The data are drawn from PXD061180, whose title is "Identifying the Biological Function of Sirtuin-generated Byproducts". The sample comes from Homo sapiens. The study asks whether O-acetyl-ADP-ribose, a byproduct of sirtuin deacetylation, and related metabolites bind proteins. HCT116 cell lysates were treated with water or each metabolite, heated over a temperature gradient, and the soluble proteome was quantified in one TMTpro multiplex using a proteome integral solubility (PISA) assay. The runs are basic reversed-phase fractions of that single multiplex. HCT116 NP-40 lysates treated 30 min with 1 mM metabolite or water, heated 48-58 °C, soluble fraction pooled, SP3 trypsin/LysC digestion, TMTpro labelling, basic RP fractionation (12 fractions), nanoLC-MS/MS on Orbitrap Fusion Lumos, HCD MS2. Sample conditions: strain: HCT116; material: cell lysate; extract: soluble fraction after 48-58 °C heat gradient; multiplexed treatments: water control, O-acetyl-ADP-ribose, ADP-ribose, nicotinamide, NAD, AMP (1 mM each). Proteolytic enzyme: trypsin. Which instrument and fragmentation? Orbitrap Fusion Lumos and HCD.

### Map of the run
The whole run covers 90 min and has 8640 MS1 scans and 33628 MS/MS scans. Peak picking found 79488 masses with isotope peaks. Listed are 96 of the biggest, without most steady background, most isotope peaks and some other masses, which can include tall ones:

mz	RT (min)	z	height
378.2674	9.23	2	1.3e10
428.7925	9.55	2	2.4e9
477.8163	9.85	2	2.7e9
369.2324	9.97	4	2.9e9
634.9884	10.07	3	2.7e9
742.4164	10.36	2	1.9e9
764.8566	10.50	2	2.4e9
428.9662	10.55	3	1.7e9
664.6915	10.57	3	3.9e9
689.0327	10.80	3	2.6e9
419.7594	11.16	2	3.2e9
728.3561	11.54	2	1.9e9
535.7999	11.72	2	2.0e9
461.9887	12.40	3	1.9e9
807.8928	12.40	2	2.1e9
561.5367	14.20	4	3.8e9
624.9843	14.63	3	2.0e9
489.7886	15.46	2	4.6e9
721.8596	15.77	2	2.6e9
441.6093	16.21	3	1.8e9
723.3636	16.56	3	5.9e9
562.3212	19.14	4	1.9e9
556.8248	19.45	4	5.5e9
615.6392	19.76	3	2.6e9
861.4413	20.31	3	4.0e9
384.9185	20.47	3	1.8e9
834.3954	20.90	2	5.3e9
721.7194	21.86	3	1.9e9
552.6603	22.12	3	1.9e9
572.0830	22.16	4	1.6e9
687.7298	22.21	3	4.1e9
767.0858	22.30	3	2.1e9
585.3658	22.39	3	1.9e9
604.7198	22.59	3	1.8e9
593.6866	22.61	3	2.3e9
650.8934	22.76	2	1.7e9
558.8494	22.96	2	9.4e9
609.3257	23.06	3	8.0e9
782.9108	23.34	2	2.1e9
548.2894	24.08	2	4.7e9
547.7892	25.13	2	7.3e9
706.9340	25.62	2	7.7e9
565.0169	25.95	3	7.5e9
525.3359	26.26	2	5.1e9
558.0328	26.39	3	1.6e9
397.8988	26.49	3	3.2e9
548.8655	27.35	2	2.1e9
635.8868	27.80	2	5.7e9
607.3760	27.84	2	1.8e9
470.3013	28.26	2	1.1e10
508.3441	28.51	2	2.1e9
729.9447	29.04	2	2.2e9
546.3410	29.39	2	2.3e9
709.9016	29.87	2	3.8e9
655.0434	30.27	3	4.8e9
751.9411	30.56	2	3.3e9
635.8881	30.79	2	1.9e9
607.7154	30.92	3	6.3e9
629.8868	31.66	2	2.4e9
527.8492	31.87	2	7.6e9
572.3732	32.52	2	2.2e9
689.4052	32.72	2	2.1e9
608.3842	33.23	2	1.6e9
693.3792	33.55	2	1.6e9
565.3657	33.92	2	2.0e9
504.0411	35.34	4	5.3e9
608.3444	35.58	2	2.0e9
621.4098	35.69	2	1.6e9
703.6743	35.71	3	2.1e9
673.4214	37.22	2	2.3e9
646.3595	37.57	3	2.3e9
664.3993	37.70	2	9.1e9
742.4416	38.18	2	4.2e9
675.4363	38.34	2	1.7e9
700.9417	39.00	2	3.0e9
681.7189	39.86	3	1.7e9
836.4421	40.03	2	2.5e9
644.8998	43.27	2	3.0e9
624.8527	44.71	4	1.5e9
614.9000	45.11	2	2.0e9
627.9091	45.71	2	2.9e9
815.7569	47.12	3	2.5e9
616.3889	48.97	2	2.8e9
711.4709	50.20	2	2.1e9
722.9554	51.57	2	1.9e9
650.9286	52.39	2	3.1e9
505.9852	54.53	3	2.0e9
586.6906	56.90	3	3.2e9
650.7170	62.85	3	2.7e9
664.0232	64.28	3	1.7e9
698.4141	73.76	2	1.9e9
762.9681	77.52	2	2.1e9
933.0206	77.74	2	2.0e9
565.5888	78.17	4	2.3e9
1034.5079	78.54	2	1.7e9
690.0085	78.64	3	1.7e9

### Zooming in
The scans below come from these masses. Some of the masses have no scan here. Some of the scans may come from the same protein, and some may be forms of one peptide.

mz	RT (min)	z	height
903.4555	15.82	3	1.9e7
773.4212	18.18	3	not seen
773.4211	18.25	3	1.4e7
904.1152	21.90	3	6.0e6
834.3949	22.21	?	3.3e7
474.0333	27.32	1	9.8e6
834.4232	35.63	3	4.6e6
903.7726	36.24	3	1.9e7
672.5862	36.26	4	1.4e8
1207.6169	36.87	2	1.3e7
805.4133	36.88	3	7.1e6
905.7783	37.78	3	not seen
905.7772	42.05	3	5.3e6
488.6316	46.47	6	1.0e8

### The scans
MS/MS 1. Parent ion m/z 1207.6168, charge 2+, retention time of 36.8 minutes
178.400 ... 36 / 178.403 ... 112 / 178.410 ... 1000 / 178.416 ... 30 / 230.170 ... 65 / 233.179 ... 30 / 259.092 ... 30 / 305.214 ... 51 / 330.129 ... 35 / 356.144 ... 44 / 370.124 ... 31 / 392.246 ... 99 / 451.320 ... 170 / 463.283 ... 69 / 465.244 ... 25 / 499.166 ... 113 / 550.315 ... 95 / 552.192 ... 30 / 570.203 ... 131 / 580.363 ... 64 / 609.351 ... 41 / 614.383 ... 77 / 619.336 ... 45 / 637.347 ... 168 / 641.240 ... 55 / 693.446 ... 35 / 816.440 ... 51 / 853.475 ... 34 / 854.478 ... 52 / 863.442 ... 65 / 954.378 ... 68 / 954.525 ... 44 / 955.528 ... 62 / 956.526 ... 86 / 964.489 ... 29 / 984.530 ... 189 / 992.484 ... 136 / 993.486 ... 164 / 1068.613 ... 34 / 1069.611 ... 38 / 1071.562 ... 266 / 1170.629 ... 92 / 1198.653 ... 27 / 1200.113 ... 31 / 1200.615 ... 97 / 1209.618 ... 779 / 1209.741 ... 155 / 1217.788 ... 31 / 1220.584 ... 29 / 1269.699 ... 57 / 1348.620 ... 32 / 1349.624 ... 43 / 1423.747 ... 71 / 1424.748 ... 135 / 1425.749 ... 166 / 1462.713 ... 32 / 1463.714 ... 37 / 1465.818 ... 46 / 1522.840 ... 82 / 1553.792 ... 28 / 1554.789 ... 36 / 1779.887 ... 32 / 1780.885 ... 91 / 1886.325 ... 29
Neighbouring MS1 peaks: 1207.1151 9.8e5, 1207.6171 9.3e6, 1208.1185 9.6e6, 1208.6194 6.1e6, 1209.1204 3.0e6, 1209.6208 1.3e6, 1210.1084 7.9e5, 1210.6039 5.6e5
Match: [TMTpro]-SASSPEEPEEITC[Carbamidomethyl]LEK[TMTpro]
Probability: 99%
Interpreted peaks: intact tag at 305.214, b1 at 392.246, y1 at 451.320, b2 at 463.283, b3 at 550.315, y2 at 580.363, a4 at 609.351, b4-H2O at 619.336, b4 at 637.347, y3 at 693.446, y4 at 853.475, b6 at 863.442, y5 at 954.525, a7 at 964.489, b7 at 992.484, b7 13C at 993.486

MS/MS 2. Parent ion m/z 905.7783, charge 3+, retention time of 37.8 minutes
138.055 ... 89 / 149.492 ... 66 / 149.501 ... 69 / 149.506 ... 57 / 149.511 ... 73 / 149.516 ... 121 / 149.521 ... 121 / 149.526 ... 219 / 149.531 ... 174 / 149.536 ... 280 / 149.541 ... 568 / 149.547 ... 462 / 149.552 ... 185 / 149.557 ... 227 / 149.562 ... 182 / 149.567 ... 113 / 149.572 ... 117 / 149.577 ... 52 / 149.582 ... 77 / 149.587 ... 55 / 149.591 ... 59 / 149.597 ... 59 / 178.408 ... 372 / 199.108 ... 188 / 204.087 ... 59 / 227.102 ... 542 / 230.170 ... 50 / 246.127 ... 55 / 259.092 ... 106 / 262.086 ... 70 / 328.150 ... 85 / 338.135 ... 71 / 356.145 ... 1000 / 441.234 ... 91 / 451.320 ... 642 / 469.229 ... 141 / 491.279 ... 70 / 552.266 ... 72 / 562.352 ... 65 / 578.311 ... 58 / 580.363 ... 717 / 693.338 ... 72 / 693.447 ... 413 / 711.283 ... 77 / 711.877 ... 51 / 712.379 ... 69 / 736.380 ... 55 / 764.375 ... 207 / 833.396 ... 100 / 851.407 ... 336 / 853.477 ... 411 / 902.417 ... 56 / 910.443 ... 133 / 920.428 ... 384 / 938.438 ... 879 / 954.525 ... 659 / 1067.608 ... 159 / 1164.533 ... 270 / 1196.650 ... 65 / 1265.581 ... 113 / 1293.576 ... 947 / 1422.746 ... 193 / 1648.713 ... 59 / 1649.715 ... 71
Against scan 1, the neutral mass is about 301.09 Da heavier. Recurring here: scan 1's y1, y2, y3, y4 and y5. Moved by the same mass: scan 1's b1 to 693.338 (b4 here), b2 to 764.375 (b5 here), b3 to 851.407 (b6 here), b4 to 938.438 (b7 here), b6 to 1164.533 (b9 here).
Match: [TMTpro]-GESS[Formyl]ASSPEEPEEITC[Carbamidomethyl]LEK[TMTpro]
Probability: 85%
Interpreted peaks: int(PE-CO) at 199.108, int(PE) at 227.102, int(EE) at 259.092, int(TC[Carbamidomethyl]) at 262.086, int(PEE-H2O) at 338.135, int(PEE) at 356.145, y1 at 451.320, int(PEEI) at 469.229, b2 at 491.279, y2-H2O at 562.352, b3 at 578.311, y2 at 580.363, b4 at 693.338, y3 at 693.447, int(PEEPEE) at 711.283, y9++ at 711.877, y9++ 13C at 712.379, a5 at 736.380, b5 at 764.375, b6-H2O at 833.396, b6 at 851.407, y4 at 853.477, a7 at 910.443, b7-H2O at 920.428, b7 at 938.438, y5 at 954.525, y6 at 1067.608, b9 at 1164.533, y7 at 1196.650, a10 at 1265.581, b10 at 1293.576, y9 at 1422.746, b13 at 1648.713, b13 13C at 1649.715

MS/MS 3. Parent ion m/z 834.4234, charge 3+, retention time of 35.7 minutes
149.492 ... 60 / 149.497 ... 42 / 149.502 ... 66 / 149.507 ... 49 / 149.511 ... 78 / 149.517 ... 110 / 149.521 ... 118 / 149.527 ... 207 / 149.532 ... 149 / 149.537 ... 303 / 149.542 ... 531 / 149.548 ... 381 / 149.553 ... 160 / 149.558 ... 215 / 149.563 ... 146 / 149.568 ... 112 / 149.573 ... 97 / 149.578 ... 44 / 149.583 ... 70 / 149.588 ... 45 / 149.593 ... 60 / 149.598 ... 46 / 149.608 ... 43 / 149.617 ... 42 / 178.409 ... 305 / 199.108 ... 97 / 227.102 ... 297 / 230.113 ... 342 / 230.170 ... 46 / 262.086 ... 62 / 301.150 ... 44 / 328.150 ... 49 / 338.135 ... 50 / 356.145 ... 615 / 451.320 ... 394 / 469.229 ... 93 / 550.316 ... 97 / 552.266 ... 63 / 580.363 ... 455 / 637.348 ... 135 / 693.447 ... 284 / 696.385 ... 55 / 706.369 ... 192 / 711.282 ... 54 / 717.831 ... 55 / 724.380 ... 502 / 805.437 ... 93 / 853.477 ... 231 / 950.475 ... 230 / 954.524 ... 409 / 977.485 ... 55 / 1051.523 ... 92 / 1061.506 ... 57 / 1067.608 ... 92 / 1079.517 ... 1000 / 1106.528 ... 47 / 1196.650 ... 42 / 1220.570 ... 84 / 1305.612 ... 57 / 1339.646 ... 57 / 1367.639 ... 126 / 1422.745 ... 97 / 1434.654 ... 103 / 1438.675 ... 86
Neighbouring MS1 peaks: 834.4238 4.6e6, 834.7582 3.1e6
Compared with scan 1, the neutral mass is about 87.03 Da heavier. Shared peaks include scan 1's y1, y2, y3, y4 and y5. Shifted by that mass: scan 1's b2 to 550.316 (b3 here), b3 to 637.348 (b4 here), b4 to 724.380 (b5 here), b6 to 950.475 (b7 here), b7 to 1079.517 (b8 here).
Match: [TMTpro]-SSASSPEEPEEITC[Carbamidomethyl]LEK[TMTpro]
Probability: 99%
Interpreted peaks: int(PE-CO) at 199.108, int(PE) at 227.102, int(TC[Carbamidomethyl]) at 262.086, int(PEE-H2O) at 338.135, int(PEE) at 356.145, y1 at 451.320, int(PEEI) at 469.229, b3 at 550.316, y2 at 580.363, b4 at 637.348, y3 at 693.447, a5 at 696.385, b5-H2O at 706.369, int(PEEPEE) at 711.282, b5 at 724.380, y4 at 853.477, b7 at 950.475, y5 at 954.524, a8 at 1051.523, b8-H2O at 1061.506, y6 at 1067.608, b8 at 1079.517, y7 at 1196.650, b10 at 1305.612, y9 at 1422.745, b11 at 1434.654

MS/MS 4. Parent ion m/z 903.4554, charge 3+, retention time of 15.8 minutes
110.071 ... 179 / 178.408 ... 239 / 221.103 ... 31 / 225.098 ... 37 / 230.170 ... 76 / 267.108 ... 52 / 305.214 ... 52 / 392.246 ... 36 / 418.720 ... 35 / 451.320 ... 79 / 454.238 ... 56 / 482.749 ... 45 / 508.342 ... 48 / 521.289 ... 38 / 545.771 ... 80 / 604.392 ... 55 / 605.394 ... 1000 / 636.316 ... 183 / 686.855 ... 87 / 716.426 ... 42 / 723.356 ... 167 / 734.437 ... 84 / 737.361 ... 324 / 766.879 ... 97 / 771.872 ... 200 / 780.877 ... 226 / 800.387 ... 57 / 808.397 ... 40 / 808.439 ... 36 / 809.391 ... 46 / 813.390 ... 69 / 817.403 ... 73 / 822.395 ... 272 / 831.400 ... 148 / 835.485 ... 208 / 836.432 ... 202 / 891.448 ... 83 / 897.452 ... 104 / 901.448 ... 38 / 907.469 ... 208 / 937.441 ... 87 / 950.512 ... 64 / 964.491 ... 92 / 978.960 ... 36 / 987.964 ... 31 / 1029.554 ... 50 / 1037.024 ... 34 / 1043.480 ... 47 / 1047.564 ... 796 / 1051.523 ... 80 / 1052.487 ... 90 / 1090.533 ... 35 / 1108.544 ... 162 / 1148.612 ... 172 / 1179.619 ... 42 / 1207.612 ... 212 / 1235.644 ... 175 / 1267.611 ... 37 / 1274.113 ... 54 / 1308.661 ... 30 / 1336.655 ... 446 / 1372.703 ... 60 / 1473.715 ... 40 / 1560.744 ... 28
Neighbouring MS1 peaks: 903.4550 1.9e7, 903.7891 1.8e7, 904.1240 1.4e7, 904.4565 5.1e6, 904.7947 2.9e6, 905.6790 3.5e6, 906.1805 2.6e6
Match: [TMTpro]-SEDSIAGSGVEHSTPDTEPGK[TMTpro]
Probability: 99%
Interpreted peaks: immonium H at 110.071, int(HS) at 225.098, int(EH) at 267.108, intact tag at 305.214, b1 at 392.246, y1 at 451.320, y2 at 508.342, b2 at 521.289, y3 at 605.394, b3 at 636.316, y10++ at 686.855, y4-H2O at 716.426, y4 at 734.437, b12++ at 737.361, b13-H2O++ at 771.872, b13++ at 780.877, a5 at 808.439, b14-H2O++ at 822.395, b14++ at 831.400, y5 at 835.485, b5 at 836.432, prec-H2O+++ at 897.452, y15++ at 901.448, b6 at 907.469, b16++ at 937.441, y6 at 950.512, b7 at 964.491, b17-H2O++ at 978.960, b17++ at 987.964, y7-H2O at 1029.554, y18++ at 1037.024, b18-H2O++ at 1043.480, y7 at 1047.564, b8 at 1051.523, b18++ at 1052.487, b9-H2O at 1090.533, b9 at 1108.544, y8 at 1148.612, a10 at 1179.619, b10 at 1207.612, y9 at 1235.644, a11 at 1308.661, b11 at 1336.655, y10 at 1372.703, b12 at 1473.715, b13 at 1560.744

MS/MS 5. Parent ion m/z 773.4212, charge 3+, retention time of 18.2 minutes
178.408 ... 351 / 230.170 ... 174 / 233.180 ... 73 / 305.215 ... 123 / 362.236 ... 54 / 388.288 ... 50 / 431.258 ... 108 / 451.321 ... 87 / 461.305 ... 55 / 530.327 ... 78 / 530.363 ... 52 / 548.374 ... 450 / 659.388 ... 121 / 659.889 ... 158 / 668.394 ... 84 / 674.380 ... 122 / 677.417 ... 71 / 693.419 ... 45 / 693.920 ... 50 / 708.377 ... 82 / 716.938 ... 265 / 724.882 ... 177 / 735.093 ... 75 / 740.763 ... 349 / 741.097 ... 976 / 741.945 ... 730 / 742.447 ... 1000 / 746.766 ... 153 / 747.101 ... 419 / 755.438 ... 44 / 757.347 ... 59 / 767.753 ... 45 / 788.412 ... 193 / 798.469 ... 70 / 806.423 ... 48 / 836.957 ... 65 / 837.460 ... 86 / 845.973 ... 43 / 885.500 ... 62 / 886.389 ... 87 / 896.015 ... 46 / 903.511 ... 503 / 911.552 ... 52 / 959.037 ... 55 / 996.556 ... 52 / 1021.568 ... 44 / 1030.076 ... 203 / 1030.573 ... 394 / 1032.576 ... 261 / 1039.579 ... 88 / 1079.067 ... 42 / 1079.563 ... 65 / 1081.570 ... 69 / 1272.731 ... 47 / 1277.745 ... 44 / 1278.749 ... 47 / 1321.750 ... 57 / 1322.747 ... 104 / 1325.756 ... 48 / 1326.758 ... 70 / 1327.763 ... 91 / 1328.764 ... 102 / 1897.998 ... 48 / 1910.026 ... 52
Match: [TMTpro]-GS[Phospho]VEEPK[TMTpro]PEEPK[TMTpro]
Probability: 98%
Interpreted peaks: intact tag at 305.215, b1 at 362.236, b2-H3PO4 at 431.258, y1 at 451.321, b3-H3PO4 at 530.327, y2-H2O at 530.363, y2 at 548.374, b7-H3PO4++ at 659.388, b7-H3PO4++ 13C at 659.889, y3 at 677.417, b7++ at 708.377, y7++ at 716.938, prec-H3PO4+++ at 740.763, b4 at 757.347, prec-NH3+++ at 767.753, b5-H3PO4 at 788.412, b10-H3PO4++ at 836.957, y9-NH3++ at 837.460, y9++ at 845.973, y5-H2O at 885.500, b5 at 886.389, y5 at 903.511

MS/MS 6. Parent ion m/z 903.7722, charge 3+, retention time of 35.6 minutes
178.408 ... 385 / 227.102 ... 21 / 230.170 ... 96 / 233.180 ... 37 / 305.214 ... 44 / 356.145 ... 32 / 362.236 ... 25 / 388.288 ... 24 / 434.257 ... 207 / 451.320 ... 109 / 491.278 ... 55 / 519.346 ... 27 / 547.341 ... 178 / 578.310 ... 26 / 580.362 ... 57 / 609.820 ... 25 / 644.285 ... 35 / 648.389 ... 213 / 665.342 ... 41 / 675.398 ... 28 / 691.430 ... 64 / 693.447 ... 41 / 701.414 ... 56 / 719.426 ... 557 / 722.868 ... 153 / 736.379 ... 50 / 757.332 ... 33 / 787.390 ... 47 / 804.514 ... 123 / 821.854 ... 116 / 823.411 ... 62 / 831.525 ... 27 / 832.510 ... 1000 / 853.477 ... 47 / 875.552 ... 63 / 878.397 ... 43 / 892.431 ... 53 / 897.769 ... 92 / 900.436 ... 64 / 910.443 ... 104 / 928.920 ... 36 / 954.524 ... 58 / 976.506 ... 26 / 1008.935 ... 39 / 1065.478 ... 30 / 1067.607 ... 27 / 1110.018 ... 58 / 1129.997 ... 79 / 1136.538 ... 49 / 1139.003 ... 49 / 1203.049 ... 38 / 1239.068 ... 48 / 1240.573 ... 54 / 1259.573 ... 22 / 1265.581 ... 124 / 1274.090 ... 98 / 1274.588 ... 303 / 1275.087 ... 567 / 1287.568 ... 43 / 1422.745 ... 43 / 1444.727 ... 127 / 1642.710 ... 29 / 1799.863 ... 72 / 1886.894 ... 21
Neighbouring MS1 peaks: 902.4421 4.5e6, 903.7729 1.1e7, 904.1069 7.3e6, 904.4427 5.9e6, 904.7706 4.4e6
Compared with scan 2, the neutral mass is about 6.02 Da lighter. Shared peaks include that scan's b2, b3, y1, y2, y3, y4, y5 and y6. Shifted by that mass: that scan's b13 to 1642.710.
Match: [TMTpro]-GESSASSPEEPEEITC[Carbamidomethyl]LEK[TMTpro] + a sodium ion in place of a proton (+21.982 Da) (site open)
Probability: 90%
Interpreted peaks: intact tag at 305.214, int(PEE) at 356.145, b1 at 362.236, y1 at 451.320, b2 at 491.278, b3 at 578.310, y2 at 580.362, y7++ at 609.820, b4 at 665.342, y3 at 693.447, y9++ at 722.868, b5 at 736.379, y10++ at 787.390, b6 at 823.411, y4 at 853.477, b7-H2O at 892.431, prec-H2O+++ at 897.769, y12++ at 900.436, b7 at 910.443, y5 at 954.524, y6 at 1067.607, y17++ at 1110.018, b9 at 1136.538, b10 at 1265.581, y9 at 1444.727, b13 at 1642.710, y12 at 1799.863, y13 at 1886.894

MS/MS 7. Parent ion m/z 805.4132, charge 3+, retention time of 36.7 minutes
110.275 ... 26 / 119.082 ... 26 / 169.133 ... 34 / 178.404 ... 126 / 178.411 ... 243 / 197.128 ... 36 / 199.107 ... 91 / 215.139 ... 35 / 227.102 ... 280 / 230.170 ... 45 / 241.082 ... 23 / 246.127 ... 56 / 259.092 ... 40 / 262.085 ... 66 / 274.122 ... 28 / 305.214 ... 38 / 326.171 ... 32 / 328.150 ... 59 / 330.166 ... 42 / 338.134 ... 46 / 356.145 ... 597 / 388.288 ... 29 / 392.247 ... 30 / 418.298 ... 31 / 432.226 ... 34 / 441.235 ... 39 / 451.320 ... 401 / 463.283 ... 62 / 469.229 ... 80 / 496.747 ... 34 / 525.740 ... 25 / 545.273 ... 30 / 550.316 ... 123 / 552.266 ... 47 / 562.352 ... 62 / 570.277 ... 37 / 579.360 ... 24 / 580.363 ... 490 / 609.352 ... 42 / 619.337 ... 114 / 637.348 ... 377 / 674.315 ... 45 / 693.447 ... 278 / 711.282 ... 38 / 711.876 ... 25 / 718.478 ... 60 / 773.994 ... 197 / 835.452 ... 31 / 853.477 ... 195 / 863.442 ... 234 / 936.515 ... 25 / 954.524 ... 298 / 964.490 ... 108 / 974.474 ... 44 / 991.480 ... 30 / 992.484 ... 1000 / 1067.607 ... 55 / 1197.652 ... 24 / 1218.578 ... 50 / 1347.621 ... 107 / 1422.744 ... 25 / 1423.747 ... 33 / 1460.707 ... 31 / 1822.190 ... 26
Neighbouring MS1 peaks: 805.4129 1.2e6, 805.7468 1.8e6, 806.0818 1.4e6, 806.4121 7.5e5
Same neutral mass as scan 1, in a different charge state and at about the same time. Recurring here: scan 1's b4, b6, b7, y1, y2, y3, y4 and y5.
Match: [TMTpro]-SASSPEEPEEITC[Carbamidomethyl]LEK[TMTpro]
Probability: 99%
Interpreted peaks: int(IT-H2O) at 197.128, int(PE-CO) at 199.107, int(IT) at 215.139, int(PE) at 227.102, int(EE-H2O) at 241.082, int(C[Carbamidomethyl]L-CO) at 246.127, int(EE) at 259.092, int(TC[Carbamidomethyl]) at 262.085, int(C[Carbamidomethyl]L) at 274.122, intact tag at 305.214, int(PEE-H2O) at 338.134, int(PEE) at 356.145, b1 at 392.247, y1 at 451.320, b2 at 463.283, int(PEEI) at 469.229, b3 at 550.316, y2-H2O at 562.352, int(PEEIT) at 570.277, y2 at 580.363, a4 at 609.352, b4-H2O at 619.337, b4 at 637.348, y3 at 693.447, int(PEEPEE) at 711.282, y9++ at 711.876, a6 at 835.452, y4 at 853.477, b6 at 863.442, y5-H2O at 936.515, y5 at 954.524, a7 at 964.490, b7-H2O at 974.474, b7 at 992.484, y6 at 1067.607, b9 at 1218.578, b10 at 1347.621, y9 at 1422.744, y9 13C at 1423.747, b11 at 1460.707

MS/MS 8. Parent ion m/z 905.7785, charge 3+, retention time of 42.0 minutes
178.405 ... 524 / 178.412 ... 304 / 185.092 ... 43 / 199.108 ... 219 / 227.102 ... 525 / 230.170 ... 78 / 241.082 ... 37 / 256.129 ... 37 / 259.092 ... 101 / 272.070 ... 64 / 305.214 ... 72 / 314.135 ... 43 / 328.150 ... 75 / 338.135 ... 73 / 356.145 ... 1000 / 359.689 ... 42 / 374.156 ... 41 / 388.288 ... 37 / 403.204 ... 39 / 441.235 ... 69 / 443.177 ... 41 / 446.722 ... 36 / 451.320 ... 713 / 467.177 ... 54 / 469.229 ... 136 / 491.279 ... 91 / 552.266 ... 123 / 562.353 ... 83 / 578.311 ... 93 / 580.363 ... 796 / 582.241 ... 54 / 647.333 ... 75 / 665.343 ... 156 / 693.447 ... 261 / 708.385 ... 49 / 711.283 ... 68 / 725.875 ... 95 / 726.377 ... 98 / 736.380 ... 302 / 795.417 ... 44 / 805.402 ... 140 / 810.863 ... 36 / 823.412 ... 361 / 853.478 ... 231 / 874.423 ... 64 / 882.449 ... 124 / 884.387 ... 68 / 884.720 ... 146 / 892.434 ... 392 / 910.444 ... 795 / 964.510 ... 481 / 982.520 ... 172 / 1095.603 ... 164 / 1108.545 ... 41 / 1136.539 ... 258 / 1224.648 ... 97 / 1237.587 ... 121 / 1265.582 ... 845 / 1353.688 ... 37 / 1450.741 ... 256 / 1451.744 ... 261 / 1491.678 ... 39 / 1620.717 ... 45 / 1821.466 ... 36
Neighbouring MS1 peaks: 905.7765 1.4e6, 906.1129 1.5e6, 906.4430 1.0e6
Same precursor as scan 2, but 4 min later. A modification may sit on another residue here, which would move the fragments between the two sites. The peaks in common include scan 2's b2, b3, y1, y2, y3 and y4.
Match: [TMTpro]-GESSASSPEEPEEIT[Formyl]C[Carbamidomethyl]LEK[TMTpro]
Probability: 90%
Interpreted peaks: int(SP) at 185.092, int(PE-CO) at 199.108, int(PE) at 227.102, int(EE-H2O) at 241.082, int(EE) at 259.092, intact tag at 305.214, int(SPE) at 314.135, int(PEE-H2O) at 338.135, int(PEE) at 356.145, int(SPEE) at 443.177, y1 at 451.320, int(PEEI) at 469.229, b2 at 491.279, y2-H2O at 562.353, b3 at 578.311, y2 at 580.363, int(PEEPE) at 582.241, b4-H2O at 647.333, b4 at 665.343, y3 at 693.447, a5 at 708.385, int(PEEPEE) at 711.283, y9++ at 725.875, y9++ 13C at 726.377, b5 at 736.380, a6 at 795.417, b6-H2O at 805.402, b6 at 823.412, y4 at 853.478, a7 at 882.449, b7-H2O at 892.434, b7 at 910.444, y5-H2O at 964.510, y5 at 982.520, y6 at 1095.603, a9 at 1108.545, b9 at 1136.539, y7 at 1224.648, a10 at 1237.587, b10 at 1265.582, y8 at 1353.688, y9 at 1450.741, y9 13C at 1451.744, b12 at 1491.678, b13 at 1620.717

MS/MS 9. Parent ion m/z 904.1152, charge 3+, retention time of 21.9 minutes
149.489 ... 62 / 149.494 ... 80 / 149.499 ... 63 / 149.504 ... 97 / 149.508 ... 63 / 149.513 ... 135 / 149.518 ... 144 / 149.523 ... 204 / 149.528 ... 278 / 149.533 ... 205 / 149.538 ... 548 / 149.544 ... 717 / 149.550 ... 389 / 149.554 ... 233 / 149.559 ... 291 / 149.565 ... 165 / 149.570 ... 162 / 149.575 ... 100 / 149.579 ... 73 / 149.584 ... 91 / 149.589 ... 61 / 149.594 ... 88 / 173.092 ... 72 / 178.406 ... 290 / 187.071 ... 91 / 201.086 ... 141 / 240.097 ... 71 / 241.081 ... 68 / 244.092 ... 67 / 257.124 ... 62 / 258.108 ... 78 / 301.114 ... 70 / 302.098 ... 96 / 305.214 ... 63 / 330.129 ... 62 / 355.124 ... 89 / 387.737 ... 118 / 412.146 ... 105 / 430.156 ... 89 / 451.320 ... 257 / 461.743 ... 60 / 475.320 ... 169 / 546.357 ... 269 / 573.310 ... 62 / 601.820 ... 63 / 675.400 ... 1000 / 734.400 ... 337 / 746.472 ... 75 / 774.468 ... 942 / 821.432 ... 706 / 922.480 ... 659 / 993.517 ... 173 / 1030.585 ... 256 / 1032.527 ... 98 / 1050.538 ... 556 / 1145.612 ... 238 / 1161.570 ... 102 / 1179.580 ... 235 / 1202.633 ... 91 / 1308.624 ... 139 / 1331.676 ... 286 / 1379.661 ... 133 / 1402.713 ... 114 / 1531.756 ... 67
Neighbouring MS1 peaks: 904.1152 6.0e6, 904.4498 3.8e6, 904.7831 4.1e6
Match: [TMTpro]-GLAEVQQDGEAEEGATSD[Dehydrated]GEK[TMTpro]
Probability: 55%
Competing matches: [TMTpro]-GLAEVQQDGEAEEGATSDGE[Dehydrated]K[TMTpro], 30%
Localization is not certain.
Interpreted peaks for the leading candidate: int(AT) at 173.092, int(GE) at 187.071, int(AE) at 201.086, int(GEA-H2O) at 240.097, int(QD) at 244.092, int(QQ) at 257.124, int(GEA) at 258.108, int(QDG) at 301.114, int(DGE) at 302.098, intact tag at 305.214, int(EAE) at 330.129, int(QDGE) at 430.156, y1 at 451.320, y6++ at 461.743, b2 at 475.320, b3 at 546.357, b4 at 675.400, y4 at 734.400, a5 at 746.472, b5 at 774.468, y5 at 821.432, y6 at 922.480, y7 at 993.517, b7 at 1030.585, y8-H2O at 1032.527, y8 at 1050.538, b8 at 1145.612, y9-H2O at 1161.570, y9 at 1179.580, b9 at 1202.633, y10 at 1308.624, b10 at 1331.676, y11 at 1379.661, b11 at 1402.713, b12 at 1531.756

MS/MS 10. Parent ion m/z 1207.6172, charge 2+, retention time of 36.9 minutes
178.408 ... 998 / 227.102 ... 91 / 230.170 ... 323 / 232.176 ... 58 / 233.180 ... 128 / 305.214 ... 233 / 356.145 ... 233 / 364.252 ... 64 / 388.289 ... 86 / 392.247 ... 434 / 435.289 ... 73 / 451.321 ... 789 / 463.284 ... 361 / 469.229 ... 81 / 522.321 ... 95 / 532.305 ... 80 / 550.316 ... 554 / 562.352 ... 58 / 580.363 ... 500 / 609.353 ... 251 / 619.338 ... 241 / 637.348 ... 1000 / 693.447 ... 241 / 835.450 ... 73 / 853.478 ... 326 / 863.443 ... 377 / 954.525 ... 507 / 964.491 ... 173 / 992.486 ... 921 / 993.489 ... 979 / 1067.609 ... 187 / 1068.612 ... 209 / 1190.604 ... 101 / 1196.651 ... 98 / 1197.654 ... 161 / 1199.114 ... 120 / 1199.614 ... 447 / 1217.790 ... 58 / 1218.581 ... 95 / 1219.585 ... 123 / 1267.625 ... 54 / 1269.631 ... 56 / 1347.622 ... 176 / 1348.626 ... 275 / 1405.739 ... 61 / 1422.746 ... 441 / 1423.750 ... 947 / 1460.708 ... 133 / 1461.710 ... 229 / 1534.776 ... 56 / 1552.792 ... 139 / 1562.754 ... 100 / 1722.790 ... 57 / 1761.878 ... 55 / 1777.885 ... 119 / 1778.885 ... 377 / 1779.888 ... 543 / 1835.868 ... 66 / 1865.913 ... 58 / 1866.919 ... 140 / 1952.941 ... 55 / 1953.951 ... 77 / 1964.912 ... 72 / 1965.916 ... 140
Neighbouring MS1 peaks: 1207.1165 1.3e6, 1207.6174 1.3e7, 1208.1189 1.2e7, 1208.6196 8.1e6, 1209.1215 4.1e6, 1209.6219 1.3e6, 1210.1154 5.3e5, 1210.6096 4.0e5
Same precursor as scan 1 and at about the same time. Shared peaks include that scan's b4, b6, b7, y1, y2, y3, y4 and y5.
Match: [TMTpro]-SASSPEEPEEITC[Carbamidomethyl]LEK[TMTpro]
Probability: 99%
Interpreted peaks: int(PE) at 227.102, intact tag at 305.214, int(PEE) at 356.145, a1 at 364.252, b1 at 392.247, a2 at 435.289, y1 at 451.321, b2 at 463.284, int(PEEI) at 469.229, a3 at 522.321, b3-H2O at 532.305, b3 at 550.316, y2-H2O at 562.352, y2 at 580.363, a4 at 609.353, b4-H2O at 619.338, b4 at 637.348, y3 at 693.447, a6 at 835.450, y4 at 853.478, b6 at 863.443, y5 at 954.525, a7 at 964.491, b7 at 992.486, b7 13C at 993.489, y6 at 1067.609, y6 13C at 1068.612, y7 at 1196.651, prec-NH3++ at 1199.114, b9 at 1218.581, b9 13C at 1219.585, b10 at 1347.622, b10 13C at 1348.626, y9 at 1422.746, b11 at 1460.708, b11 13C at 1461.710, y10-NH3 at 1534.776, y12 at 1777.885

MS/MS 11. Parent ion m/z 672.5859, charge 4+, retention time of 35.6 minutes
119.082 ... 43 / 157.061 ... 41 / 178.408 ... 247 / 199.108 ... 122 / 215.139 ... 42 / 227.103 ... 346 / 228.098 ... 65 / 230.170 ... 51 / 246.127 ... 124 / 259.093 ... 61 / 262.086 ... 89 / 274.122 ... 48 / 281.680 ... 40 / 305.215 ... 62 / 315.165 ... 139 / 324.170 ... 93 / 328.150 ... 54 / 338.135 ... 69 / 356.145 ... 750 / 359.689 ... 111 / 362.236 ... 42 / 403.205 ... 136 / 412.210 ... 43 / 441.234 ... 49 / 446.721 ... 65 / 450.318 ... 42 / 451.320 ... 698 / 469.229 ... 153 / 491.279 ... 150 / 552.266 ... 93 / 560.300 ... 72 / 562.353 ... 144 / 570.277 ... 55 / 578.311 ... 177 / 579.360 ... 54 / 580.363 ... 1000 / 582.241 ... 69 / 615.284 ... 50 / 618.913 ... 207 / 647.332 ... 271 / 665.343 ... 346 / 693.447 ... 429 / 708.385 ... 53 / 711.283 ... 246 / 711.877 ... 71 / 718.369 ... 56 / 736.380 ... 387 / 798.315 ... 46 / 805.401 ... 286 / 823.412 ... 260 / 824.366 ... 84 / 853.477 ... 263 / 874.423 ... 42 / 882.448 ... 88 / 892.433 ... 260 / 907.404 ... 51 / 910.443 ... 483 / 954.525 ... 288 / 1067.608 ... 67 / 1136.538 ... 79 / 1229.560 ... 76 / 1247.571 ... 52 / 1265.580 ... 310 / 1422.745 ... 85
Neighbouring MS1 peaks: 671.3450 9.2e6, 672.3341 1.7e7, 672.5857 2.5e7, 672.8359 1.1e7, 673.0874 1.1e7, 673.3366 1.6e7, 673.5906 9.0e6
Against scan 6, the neutral mass is about 21.98 Da lighter. Shared peaks include that scan's b9, b10, y1, y2, y3, y4, y5 and y6. Shifted by that mass, divided by the ion's charge: scan 6's y9 to 1422.745, y9++ to 711.877.
Match: [TMTpro]-GESSASSPEEPEEITC[Carbamidomethyl]LEK[TMTpro]
Probability: 99%
Interpreted peaks: int(PE-CO) at 199.108, int(IT) at 215.139, int(PE) at 227.103, int(C[Carbamidomethyl]L-CO) at 246.127, int(EE) at 259.093, int(TC[Carbamidomethyl]) at 262.086, int(C[Carbamidomethyl]L) at 274.122, y2-H2O++ at 281.680, intact tag at 305.215, int(PEE-H2O) at 338.135, int(PEE) at 356.145, b1 at 362.236, y1 at 451.320, int(PEEI) at 469.229, b2 at 491.279, b3-H2O at 560.300, y2-H2O at 562.353, int(PEEIT) at 570.277, b3 at 578.311, y2 at 580.363, int(PEEPE) at 582.241, b4-H2O at 647.332, b4 at 665.343, y3 at 693.447, a5 at 708.385, int(PEEPEE) at 711.283, y9++ at 711.877, b5-H2O at 718.369, b5 at 736.380, b6-H2O at 805.401, b6 at 823.412, y4 at 853.477, a7 at 882.448, b7-H2O at 892.433, b7 at 910.443, y5 at 954.525, y6 at 1067.608, b9 at 1136.538, b10-H2O at 1247.571, b10 at 1265.580, y9 at 1422.745

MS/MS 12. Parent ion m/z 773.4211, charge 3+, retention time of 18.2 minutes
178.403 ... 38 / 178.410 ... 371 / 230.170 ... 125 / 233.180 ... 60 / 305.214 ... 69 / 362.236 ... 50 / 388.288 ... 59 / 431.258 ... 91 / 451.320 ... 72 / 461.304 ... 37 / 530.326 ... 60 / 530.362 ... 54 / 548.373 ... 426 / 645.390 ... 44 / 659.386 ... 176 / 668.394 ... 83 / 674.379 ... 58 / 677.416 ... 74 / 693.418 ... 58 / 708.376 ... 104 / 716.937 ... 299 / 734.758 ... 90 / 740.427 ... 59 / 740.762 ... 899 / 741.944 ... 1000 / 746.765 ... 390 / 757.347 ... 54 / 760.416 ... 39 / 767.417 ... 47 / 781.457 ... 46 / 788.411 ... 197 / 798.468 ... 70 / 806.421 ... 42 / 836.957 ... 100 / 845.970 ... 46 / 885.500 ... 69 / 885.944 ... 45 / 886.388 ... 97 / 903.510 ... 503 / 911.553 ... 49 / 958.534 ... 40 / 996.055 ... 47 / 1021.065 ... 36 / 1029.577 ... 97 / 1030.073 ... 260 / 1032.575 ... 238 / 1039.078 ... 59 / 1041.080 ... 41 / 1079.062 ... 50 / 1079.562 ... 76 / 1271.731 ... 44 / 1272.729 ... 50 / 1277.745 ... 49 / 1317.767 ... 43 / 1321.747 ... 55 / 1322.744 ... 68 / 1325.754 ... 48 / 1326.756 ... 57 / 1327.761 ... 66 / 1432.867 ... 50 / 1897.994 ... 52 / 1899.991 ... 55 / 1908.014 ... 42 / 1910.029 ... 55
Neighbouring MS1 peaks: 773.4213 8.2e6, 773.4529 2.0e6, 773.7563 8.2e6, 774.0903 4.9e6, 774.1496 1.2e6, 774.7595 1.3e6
The same precursor as scan 5 and at about the same time. Shared peaks include that scan's b4, b5, b7++, y1, y2, y3, y5 and y7++.
Match: [TMTpro]-GS[Phospho]VEEPK[TMTpro]PEEPK[TMTpro]
Probability: 98%
Interpreted peaks: intact tag at 305.214, b1 at 362.236, b2-H3PO4 at 431.258, y1 at 451.320, b3-H3PO4 at 530.326, y2-H2O at 530.362, y2 at 548.373, b7-H3PO4++ at 659.386, y3 at 677.416, b7++ at 708.376, y7++ at 716.937, prec-H3PO4+++ at 740.762, b4 at 757.347, prec-H2O+++ at 767.417, y8++ at 781.457, b5-H3PO4 at 788.411, b10-H3PO4++ at 836.957, y5-H2O at 885.500, b10++ at 885.944, b5 at 886.388, y5 at 903.510, b7-H3PO4 at 1317.767, y7 at 1432.867

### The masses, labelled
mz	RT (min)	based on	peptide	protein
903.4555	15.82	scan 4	[TMTpro]-SEDSIAGSGVEHSTPDTEPGK[TMTpro]	AKAP12
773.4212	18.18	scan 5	[TMTpro]-GS[Phospho]VEEPK[TMTpro]PEEPK[TMTpro]	AKAP12
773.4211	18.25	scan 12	[TMTpro]-GS[Phospho]VEEPK[TMTpro]PEEPK[TMTpro]	AKAP12
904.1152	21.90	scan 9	[TMTpro]-GLAEVQQDGEAEEGATSD[Dehydrated]GEK[TMTpro] (site uncertain)	AKAP12
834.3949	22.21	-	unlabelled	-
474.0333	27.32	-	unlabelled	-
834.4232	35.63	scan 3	[TMTpro]-SSASSPEEPEEITC[Carbamidomethyl]LEK[TMTpro]	AKAP12
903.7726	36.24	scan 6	[TMTpro]-GESSASSPEEPEEITC[Carbamidomethyl]LEK[TMTpro], carrying a sodium ion in place of a proton (+21.982 Da) at an undetermined site	AKAP12
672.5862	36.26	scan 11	[TMTpro]-GESSASSPEEPEEITC[Carbamidomethyl]LEK[TMTpro]	AKAP12
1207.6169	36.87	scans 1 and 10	[TMTpro]-SASSPEEPEEITC[Carbamidomethyl]LEK[TMTpro]	AKAP12
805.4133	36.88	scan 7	[TMTpro]-SASSPEEPEEITC[Carbamidomethyl]LEK[TMTpro]	AKAP12
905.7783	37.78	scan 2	[TMTpro]-GESS[Formyl]ASSPEEPEEITC[Carbamidomethyl]LEK[TMTpro]	AKAP12
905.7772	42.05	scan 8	[TMTpro]-GESSASSPEEPEEIT[Formyl]C[Carbamidomethyl]LEK[TMTpro]	AKAP12
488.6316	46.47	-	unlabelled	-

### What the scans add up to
- Scans 1, 2, 3, 4, 5, 6, 7, 8, 9, 10, 11 and 12: 6 peptides of A-kinase anchor protein 12 (AKAP12, Q02952). These scans cover residues 563-602, 659-670 and 780-800 of its 1782 residues.